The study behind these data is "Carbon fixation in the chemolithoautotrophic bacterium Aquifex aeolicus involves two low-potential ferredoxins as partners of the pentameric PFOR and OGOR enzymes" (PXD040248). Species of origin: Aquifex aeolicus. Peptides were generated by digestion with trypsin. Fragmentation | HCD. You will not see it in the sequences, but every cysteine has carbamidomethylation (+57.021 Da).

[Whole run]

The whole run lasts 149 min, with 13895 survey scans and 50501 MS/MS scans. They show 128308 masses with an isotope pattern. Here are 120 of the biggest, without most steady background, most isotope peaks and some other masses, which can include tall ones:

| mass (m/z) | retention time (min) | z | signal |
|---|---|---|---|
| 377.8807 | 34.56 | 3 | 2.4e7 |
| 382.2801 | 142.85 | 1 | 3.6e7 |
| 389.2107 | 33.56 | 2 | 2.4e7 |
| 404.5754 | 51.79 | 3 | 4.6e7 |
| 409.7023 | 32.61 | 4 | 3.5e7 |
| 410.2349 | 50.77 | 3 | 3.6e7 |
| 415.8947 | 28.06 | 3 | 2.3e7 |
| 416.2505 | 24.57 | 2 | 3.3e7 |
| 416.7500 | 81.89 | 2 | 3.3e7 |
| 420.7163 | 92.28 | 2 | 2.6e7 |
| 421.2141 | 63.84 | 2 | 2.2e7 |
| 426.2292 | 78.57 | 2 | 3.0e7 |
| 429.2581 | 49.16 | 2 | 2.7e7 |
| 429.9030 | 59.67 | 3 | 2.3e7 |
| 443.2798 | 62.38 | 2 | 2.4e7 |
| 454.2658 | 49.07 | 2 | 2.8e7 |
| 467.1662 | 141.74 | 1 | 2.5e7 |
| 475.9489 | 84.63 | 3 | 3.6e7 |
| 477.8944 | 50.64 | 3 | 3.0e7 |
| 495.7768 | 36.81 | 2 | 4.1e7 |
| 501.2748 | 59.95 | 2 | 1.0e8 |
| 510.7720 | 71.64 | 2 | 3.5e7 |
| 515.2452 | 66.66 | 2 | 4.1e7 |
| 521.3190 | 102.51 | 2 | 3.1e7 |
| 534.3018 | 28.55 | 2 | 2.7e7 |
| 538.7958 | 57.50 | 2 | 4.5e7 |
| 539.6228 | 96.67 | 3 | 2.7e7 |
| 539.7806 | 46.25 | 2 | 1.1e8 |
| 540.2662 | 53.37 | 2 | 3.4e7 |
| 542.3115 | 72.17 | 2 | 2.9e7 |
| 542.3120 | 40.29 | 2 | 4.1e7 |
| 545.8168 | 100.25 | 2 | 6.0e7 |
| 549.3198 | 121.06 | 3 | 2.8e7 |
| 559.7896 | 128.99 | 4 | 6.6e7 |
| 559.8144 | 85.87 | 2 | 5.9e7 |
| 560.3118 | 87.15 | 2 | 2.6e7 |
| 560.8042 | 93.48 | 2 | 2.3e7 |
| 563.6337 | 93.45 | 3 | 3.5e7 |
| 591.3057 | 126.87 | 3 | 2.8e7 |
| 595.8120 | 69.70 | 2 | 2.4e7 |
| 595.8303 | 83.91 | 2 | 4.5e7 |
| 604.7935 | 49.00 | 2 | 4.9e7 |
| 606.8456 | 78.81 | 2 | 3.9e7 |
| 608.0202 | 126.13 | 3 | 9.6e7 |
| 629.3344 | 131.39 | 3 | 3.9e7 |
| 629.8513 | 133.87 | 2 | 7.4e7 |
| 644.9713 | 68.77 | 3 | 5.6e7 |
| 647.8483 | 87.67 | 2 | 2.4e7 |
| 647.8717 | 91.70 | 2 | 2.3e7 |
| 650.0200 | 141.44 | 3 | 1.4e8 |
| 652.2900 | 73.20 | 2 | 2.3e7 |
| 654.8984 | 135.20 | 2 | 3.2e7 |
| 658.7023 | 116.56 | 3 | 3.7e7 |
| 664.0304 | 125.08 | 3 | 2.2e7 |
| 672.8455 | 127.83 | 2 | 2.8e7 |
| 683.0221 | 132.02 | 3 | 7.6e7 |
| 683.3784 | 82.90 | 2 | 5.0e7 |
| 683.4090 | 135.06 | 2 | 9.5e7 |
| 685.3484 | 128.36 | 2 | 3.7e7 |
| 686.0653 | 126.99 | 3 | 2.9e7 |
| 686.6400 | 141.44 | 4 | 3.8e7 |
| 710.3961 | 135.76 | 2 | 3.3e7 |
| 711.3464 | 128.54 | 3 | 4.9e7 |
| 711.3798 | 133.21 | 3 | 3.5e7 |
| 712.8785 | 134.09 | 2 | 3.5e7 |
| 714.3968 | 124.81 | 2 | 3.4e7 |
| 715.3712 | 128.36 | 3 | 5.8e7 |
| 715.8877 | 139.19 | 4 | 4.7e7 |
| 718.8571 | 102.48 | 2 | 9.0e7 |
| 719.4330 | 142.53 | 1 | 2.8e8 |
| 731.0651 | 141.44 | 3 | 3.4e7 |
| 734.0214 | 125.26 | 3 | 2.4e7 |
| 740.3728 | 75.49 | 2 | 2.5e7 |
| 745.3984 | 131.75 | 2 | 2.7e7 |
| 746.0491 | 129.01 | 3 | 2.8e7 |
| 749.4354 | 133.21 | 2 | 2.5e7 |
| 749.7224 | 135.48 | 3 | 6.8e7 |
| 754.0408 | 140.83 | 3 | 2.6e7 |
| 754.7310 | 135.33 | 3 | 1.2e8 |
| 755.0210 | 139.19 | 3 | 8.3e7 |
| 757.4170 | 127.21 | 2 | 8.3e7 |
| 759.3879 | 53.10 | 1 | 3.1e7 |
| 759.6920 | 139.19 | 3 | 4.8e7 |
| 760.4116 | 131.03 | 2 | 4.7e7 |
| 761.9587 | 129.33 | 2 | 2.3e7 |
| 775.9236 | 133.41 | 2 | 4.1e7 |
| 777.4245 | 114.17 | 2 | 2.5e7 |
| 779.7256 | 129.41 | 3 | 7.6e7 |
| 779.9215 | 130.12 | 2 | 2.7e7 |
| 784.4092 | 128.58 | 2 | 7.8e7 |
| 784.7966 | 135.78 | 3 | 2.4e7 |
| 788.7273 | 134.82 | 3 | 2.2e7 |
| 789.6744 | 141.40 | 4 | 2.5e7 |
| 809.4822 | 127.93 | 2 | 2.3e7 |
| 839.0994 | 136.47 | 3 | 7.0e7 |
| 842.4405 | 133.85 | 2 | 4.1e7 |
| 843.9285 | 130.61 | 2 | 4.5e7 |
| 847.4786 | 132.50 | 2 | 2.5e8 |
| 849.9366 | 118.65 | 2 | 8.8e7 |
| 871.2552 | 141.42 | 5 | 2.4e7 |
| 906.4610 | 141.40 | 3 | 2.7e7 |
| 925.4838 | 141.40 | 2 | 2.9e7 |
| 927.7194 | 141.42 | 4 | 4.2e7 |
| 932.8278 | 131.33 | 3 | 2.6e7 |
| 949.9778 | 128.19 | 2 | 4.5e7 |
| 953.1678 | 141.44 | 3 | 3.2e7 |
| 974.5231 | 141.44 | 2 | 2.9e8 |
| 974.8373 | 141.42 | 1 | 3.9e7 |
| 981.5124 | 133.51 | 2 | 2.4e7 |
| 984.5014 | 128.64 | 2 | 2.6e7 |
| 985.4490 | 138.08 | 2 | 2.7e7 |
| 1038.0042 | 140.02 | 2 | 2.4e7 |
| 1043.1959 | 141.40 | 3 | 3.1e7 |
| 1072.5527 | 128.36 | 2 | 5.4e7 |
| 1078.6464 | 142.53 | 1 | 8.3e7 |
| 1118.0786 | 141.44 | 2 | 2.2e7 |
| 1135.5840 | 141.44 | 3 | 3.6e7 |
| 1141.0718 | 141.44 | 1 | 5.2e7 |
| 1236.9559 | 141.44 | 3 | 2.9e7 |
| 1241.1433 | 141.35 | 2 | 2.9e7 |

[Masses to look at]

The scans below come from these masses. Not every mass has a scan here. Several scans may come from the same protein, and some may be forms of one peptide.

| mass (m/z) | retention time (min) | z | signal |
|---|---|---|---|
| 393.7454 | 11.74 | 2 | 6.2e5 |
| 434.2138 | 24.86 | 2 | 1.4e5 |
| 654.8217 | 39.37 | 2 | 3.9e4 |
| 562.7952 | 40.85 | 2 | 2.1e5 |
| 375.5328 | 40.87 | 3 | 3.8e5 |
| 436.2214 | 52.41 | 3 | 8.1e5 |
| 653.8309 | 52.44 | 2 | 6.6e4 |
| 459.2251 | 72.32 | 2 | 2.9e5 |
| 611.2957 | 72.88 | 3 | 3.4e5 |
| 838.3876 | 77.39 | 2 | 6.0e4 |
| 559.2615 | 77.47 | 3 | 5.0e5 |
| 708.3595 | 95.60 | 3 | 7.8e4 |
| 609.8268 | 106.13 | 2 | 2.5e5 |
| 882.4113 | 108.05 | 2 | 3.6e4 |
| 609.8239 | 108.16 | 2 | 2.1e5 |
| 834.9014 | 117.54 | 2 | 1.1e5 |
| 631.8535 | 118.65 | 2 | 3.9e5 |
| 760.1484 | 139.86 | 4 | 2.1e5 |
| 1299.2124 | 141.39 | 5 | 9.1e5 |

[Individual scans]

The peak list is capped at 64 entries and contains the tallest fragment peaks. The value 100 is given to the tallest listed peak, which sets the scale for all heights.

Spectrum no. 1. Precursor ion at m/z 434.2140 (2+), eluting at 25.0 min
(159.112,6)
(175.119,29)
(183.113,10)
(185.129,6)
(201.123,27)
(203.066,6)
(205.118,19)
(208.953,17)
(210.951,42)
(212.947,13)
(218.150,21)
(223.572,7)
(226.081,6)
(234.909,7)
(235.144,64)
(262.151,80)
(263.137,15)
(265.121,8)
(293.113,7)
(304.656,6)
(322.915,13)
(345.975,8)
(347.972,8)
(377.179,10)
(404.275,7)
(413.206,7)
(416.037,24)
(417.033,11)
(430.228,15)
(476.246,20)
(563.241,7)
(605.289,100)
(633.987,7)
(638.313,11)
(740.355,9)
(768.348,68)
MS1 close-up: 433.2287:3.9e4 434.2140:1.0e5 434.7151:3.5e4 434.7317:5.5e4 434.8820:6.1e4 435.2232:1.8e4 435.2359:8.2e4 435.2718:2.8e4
What each peak is:
175.119  y1
262.151  y2
377.179  y3
476.246  y4
605.289  y5
768.348  y6
263.137  b2
235.144  a2
203.066  int. DS
293.113  int. YE
Plausible peptides: {"VYEVDSR": "99%"}

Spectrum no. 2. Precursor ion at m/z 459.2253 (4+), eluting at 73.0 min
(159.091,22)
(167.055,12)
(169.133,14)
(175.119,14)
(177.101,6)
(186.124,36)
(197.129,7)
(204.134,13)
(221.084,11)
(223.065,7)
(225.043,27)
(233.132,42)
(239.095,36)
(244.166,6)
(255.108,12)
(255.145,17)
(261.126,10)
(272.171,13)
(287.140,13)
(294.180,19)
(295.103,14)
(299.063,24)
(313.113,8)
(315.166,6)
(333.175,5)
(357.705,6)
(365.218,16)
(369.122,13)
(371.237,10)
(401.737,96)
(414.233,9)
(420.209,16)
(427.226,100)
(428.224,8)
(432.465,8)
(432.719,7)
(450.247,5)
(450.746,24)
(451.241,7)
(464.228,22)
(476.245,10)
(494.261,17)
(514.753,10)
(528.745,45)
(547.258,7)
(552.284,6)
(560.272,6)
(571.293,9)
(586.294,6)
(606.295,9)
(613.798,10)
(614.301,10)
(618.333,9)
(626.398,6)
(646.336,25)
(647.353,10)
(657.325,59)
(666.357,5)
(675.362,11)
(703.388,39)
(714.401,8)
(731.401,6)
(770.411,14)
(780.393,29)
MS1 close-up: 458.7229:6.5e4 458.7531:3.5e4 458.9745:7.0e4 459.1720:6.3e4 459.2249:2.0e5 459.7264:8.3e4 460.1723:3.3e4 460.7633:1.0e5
What each peak is:
204.134  y2
333.175  y3
420.209  y4
606.295  y5
675.362  b6
464.228  b8²⁺
528.745  b9²⁺
613.798  b11²⁺
186.124  y2-H2O
315.166  y3-H2O
159.091  immonium W
614.301  b11²⁺ M+1
Plausible peptides: {"RFGSQVHDEIGWSEGK as its M+2 isotope": "90%"}

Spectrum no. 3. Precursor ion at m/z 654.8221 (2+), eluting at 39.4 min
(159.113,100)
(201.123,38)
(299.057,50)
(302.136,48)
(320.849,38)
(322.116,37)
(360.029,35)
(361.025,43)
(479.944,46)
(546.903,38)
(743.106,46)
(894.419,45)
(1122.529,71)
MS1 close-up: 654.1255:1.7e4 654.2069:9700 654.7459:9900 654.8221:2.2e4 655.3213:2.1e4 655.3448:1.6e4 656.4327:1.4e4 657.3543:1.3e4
What each peak is:
894.419  y7
1122.529  y9
302.136  b3
159.113  a2
Plausible peptides: {"SVDIETKEEMK": "55%", "something else": "45%"}

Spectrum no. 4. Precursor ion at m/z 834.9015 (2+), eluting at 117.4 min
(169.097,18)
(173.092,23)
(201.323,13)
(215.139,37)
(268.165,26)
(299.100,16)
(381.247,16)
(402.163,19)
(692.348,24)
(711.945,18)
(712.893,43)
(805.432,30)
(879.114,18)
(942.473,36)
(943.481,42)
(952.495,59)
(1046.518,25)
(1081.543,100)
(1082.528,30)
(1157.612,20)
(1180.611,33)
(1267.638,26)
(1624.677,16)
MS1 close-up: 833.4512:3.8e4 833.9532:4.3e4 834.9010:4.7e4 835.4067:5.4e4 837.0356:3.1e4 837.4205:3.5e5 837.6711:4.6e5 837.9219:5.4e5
What each peak is:
692.348  y6
805.432  y7
952.495  y8
1081.543  y9
1180.611  y10
1267.638  y11
173.092  b2
402.163  b4
Plausible peptides: {"ATNDSVEFLEDTVTK": "99%"}

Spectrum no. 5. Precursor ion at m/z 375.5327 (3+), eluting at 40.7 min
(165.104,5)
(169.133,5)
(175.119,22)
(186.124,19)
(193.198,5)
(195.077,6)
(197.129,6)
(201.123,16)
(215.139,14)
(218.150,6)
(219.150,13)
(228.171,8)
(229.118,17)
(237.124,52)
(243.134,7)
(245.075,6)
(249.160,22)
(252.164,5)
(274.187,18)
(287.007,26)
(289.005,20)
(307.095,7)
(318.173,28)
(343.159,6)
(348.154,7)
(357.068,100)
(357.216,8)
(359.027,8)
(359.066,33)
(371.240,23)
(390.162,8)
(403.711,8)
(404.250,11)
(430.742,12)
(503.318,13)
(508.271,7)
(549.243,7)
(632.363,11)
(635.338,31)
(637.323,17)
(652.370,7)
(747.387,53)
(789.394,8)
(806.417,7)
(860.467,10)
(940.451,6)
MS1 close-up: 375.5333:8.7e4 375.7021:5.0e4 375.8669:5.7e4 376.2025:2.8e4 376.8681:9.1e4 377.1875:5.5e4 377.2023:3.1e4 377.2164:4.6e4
What each peak is:
404.250  y3
503.318  y4
252.164  y4²⁺
632.363  y5
747.387  y6
860.467  y7
430.742  y7²⁺
237.124  a2
357.216  int. EVK
Plausible peptides: {"TYIDEVKEK": "99%"}

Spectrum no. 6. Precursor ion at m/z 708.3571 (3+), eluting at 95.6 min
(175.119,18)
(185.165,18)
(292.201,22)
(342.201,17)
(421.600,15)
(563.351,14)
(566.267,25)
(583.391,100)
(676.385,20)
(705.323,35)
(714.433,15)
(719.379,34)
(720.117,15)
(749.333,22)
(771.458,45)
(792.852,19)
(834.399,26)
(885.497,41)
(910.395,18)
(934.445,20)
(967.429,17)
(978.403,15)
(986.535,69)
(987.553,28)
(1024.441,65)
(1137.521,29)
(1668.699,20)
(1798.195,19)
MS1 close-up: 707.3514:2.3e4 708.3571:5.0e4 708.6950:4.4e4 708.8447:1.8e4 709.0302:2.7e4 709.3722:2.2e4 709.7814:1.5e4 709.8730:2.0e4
What each peak is:
175.119  y1
583.391  y5
292.201  y5²⁺
714.433  y6
771.458  y7
885.497  y8
986.535  y9
566.267  b5
910.395  b9
967.429  b10
1024.441  b11
1137.521  b12
705.323  b15²⁺
Plausible peptides: {"HSNNLGGTEGGITNGMPIVVR": "99%"}

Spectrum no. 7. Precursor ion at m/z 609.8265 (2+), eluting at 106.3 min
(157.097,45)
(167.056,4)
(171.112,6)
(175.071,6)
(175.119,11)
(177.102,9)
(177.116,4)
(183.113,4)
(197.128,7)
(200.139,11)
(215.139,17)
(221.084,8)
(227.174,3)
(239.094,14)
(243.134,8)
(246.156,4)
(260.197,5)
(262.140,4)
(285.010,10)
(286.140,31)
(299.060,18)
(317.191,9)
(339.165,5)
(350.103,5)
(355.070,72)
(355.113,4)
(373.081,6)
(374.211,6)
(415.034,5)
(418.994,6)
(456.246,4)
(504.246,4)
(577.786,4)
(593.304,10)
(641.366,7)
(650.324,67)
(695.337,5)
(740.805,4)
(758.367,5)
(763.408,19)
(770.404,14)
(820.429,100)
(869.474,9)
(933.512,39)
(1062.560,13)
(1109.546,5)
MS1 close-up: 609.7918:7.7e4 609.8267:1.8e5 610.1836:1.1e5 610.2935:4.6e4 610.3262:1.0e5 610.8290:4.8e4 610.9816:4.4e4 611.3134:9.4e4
What each peak is:
175.119  y1
246.156  y2
317.191  y3
593.304  y5
650.324  y6
763.408  y7
820.429  y8
933.512  y9
1062.560  y10
157.097  b2
286.140  b3
456.246  b5
171.112  int. IG
215.139  int. EI-CO
243.134  int. EI
Plausible peptides: {"GVEIGLGFEAAR": "99%"}

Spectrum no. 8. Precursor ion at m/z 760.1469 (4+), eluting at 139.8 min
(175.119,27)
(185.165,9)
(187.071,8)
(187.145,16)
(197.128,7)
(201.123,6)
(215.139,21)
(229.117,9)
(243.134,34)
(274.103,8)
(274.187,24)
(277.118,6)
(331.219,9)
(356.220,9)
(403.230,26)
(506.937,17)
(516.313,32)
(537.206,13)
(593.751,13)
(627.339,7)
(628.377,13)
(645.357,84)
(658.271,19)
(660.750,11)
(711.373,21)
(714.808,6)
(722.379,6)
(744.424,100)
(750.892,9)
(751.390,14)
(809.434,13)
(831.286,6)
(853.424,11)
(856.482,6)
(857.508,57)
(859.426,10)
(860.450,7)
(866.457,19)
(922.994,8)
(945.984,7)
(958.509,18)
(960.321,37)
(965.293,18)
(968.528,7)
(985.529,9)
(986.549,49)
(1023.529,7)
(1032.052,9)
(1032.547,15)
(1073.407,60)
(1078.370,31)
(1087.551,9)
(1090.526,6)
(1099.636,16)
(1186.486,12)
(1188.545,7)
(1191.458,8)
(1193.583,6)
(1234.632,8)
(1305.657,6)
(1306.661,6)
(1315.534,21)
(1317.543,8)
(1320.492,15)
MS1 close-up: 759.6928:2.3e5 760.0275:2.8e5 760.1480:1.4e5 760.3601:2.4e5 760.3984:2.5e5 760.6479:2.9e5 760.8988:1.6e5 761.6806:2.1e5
What each peak is:
175.119  y1
331.219  y2
711.373  y12²⁺
506.937  y13³⁺
809.434  y14²⁺
866.457  y15²⁺
922.994  y16²⁺
958.509  y17²⁺
1032.052  y18²⁺
187.071  b2
274.103  b3
1193.583  b12
1306.661  b13
750.892  y13-H2O²⁺
751.390  y13-NH3²⁺
1023.529  y18-NH3²⁺
1032.547  y18²⁺ M+1
Plausible peptides: {"GESLGGVFEVFALNVPPGLGSHIQWDRR": "90%"}

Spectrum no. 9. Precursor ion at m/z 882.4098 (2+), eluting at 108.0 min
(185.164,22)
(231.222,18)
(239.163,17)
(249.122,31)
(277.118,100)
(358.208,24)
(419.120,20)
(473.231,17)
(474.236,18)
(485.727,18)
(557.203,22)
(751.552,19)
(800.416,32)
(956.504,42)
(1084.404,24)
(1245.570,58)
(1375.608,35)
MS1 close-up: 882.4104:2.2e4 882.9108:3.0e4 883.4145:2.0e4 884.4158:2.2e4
What each peak is:
358.208  y3
473.231  y4
800.416  y7
956.504  y9
1245.570  y11
277.118  b2
249.122  a2
419.120  int. ECE
Plausible peptides: {"FEIECEGVEVVDNPK": "90%"}

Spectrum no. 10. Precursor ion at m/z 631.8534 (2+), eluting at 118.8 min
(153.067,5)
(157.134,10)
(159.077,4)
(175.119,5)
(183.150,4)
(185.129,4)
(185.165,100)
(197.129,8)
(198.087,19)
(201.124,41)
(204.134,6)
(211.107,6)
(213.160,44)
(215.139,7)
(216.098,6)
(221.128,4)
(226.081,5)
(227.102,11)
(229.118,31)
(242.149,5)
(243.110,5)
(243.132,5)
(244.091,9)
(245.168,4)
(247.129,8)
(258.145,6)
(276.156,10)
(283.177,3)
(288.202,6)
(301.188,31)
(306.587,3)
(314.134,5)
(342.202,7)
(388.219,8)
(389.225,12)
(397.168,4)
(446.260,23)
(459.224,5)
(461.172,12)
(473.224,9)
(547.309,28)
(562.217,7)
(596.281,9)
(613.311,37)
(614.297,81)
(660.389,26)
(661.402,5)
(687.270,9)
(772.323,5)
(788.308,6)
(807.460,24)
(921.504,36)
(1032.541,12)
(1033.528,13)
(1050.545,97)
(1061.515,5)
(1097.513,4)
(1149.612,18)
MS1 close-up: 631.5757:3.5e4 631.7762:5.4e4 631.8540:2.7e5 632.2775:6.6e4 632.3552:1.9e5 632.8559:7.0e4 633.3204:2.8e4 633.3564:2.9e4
What each peak is:
276.156  y2
446.260  y4
547.309  y5
660.389  y6
807.460  y7
921.504  y8
1050.545  y9
1149.612  y10
213.160  b2
342.202  b3
258.145  y2-H2O
1032.541  y9-H2O
1033.528  y9-NH3
185.165  a2
159.077  int. TG
197.129  int. LT-H2O
201.124  int. VE-CO
211.107  int. VE-H2O
215.139  int. LT
216.098  int. EN-CO
226.081  int. EN-H2O
229.118  int. VE
243.132  int. LE
244.091  int. EN
Plausible peptides: {"IVENFLTGLEK": "99%"}

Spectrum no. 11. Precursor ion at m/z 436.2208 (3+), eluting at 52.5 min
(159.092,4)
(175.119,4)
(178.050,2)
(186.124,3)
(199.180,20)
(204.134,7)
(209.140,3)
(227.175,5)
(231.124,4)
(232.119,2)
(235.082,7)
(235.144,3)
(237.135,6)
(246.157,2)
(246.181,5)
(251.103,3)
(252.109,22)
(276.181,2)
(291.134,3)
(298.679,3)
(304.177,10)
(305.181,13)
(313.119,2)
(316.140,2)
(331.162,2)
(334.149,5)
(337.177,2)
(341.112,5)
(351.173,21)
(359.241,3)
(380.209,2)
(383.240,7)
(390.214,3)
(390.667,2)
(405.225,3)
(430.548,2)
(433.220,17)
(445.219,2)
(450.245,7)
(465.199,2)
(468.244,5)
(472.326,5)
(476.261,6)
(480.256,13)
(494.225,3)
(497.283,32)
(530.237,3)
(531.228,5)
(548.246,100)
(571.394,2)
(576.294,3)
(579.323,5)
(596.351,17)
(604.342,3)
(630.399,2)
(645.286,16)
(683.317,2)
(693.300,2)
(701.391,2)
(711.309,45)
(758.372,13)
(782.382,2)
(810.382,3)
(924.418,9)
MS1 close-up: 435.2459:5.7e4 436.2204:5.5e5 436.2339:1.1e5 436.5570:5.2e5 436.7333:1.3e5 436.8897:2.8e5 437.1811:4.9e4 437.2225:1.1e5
What each peak is:
246.181  y2
383.240  y3
497.283  y4
596.351  y5
298.679  y5²⁺
380.209  y6²⁺
304.177  b2
433.220  b3
548.246  b4
711.309  b5
810.382  b6
924.418  b7
480.256  y4-NH3
579.323  y5-NH3
530.237  b4-H2O
693.300  b5-H2O
276.181  a2
405.225  a3
683.317  a5
782.382  a6
430.548  prec-NH3³⁺
209.140  int. HV-CO
237.135  int. HV
252.109  int. NH
450.245  int. VNHV
Plausible peptides: {"RFEDYVNHVK": "99%"}

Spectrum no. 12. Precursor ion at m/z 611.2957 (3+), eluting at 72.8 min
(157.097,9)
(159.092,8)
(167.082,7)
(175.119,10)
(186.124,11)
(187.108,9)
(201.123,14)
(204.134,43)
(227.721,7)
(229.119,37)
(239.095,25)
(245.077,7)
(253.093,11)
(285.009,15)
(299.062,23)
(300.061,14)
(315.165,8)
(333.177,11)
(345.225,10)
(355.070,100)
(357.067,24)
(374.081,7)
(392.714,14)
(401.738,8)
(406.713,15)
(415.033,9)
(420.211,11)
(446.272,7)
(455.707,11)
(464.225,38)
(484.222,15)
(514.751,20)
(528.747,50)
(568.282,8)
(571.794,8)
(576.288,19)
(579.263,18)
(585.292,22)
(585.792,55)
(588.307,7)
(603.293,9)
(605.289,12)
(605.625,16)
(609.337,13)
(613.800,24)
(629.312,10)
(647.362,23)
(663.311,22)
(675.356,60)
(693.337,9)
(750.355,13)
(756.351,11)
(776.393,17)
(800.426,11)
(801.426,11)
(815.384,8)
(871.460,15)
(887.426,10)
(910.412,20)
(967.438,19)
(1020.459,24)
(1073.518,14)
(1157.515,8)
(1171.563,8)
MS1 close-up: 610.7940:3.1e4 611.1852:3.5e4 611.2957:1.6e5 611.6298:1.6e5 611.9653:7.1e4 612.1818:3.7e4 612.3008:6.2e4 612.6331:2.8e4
What each peak is:
204.134  y2
333.177  y3
420.211  y4
663.311  y6
776.393  y7
1020.459  y9
1157.515  y10
579.263  y10²⁺
576.288  b5
675.356  b6
406.713  b7²⁺
464.225  b8²⁺
528.747  b9²⁺
585.292  b10²⁺
613.800  b11²⁺
750.355  b13²⁺
186.124  y2-H2O
187.108  y2-NH3
315.165  y3-H2O
887.426  y8-H2O
910.412  b8-NH3
455.707  b8-NH3²⁺
647.362  a6
605.289  prec-H2O³⁺
605.625  prec-NH3³⁺
245.077  int. DE
253.093  int. HD
159.092  immonium W
Plausible peptides: {"RFGSQVHDEIGWSEGK": "99%"}

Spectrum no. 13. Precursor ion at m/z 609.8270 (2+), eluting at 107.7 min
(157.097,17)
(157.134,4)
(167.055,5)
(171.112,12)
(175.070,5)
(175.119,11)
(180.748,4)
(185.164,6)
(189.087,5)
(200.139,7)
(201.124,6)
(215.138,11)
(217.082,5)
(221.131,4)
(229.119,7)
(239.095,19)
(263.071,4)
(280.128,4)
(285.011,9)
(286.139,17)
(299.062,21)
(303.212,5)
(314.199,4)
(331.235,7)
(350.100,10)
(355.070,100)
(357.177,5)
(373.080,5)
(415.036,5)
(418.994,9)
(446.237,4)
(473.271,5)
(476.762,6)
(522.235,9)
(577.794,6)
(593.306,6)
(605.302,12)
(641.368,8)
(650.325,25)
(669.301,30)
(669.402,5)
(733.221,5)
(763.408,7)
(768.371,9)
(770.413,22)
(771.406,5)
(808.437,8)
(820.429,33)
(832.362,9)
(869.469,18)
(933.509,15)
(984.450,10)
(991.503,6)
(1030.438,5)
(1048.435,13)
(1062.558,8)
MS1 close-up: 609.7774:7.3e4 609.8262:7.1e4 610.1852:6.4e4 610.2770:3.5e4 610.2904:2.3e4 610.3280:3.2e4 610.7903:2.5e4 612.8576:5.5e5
The same precursor as scan 7. The peaks in common include that scan's b3, y1, y5, y6, y7, y8, y9 and y10.
What each peak is:
175.119  y1
446.237  y4
593.306  y5
650.325  y6
763.408  y7
820.429  y8
933.509  y9
1062.558  y10
157.097  b2
286.139  b3
Plausible peptides: {"GVEIGLGFEAAR": "99%"}
Probable second peptide in the scan: GLDTYFEM[Oxidation]AR/2 at m/z 609.78, with b2 171.112, y4 522.235, y5 669.301, y6 832.362, y8 1048.435

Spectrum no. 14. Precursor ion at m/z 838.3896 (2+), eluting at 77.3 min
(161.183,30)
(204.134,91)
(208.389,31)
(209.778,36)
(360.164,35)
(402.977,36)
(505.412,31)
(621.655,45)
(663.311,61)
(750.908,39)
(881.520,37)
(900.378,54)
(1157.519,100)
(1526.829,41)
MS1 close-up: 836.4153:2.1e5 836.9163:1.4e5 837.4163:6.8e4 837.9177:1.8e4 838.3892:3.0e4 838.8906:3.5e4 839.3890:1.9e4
Compared with scan 12, the neutral mass is about 156.10 Da lighter. Recurring here: that scan's y2, y6 and y10.
What each peak is:
204.134  y2
663.311  y6
1157.519  y10
900.378  b8
Plausible peptides: {"FGSQVHDEIGWSEGK": "90%"}

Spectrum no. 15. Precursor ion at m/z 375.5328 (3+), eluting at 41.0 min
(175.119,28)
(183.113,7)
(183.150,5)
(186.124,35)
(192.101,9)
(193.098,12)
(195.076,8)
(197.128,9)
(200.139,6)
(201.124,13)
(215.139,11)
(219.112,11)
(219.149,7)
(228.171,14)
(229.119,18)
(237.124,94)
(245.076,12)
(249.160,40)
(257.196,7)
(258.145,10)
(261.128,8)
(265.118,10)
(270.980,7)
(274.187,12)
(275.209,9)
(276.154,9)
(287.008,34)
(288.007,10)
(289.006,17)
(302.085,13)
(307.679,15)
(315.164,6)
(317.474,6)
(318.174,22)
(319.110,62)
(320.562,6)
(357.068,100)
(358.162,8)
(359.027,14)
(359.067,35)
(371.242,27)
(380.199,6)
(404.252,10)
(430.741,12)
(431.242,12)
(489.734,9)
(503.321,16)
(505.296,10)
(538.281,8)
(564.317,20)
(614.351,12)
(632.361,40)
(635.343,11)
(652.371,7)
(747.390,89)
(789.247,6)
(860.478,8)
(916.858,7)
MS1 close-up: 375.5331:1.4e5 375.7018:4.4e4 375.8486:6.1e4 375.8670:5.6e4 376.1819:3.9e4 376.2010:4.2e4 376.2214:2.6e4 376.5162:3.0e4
Same precursor as scan 5 and at about the same time. Shared peaks include that scan's y3, y4, y5, y6, y7 and y7²⁺.
What each peak is:
276.154  y2
404.252  y3
503.321  y4
632.361  y5
747.390  y6
860.478  y7
430.741  y7²⁺
265.118  b2
489.734  b8²⁺
258.145  y2-H2O
614.351  y5-H2O
307.679  y5-H2O²⁺
237.124  a2
358.162  int. IDE
431.242  y7²⁺ M+1
Plausible peptides: {"TYIDEVKEK": "99%"}

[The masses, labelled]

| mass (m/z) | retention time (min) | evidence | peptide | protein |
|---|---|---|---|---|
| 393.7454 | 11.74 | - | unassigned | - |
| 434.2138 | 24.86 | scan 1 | VYEVDSR | aq_1453 |
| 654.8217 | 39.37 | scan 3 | SVDIETKEEMK (uncertain) | aroC, if the peptide is right |
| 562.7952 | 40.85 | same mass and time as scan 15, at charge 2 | TYIDEVKEK | aroC |
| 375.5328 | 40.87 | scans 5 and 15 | TYIDEVKEK | aroC |
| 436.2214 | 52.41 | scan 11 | RFEDYVNHVK | aroC |
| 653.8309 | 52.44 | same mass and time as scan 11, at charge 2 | RFEDYVNHVK | aroC |
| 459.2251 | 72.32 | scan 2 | RFGSQVHDEIGWSEGK as its M+2 isotope | aroC |
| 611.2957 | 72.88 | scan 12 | RFGSQVHDEIGWSEGK | aroC |
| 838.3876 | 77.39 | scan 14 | FGSQVHDEIGWSEGK | aroC |
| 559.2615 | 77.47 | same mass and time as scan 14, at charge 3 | FGSQVHDEIGWSEGK | aroC |
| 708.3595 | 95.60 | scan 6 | HSNNLGGTEGGITNGMPIVVR | aroC |
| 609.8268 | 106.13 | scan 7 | GVEIGLGFEAAR | aroC |
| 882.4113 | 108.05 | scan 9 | FEIECEGVEVVDNPK | FAD/NAD(P)-binding domain-containing protein (O66724) |
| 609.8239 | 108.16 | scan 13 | GVEIGLGFEAAR | aroC |
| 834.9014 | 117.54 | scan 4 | ATNDSVEFLEDTVTK | FAD/NAD(P)-binding domain-containing protein (O66724) |
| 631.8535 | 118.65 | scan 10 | IVENFLTGLEK | aq_1453 |
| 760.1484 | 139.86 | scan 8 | GESLGGVFEVFALNVPPGLGSHIQWDRR | aroC |
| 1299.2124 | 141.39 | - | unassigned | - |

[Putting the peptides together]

- Scans 1 and 10: 2 peptides of Uncharacterized protein aq_1453 (aq_1453, O67438). These scans cover residues 222-228 and 234-244 of its 270 residues.
- Scans 2, 5, 6, 7, 8, 11, 12, 13, 14 and 15: 7 peptides of Chorismate synthase (aroC, O66493). These scans cover residues 212-248, 265-292, 297-317 and 387-396 of its 398 residues. Scan 3 may belong here too.
- Scans 4 and 9: 2 peptides of FAD/NAD(P)-binding domain-containing protein (aq_407, O66724). These scans cover residues 77-91 and 123-137 of its 203 residues.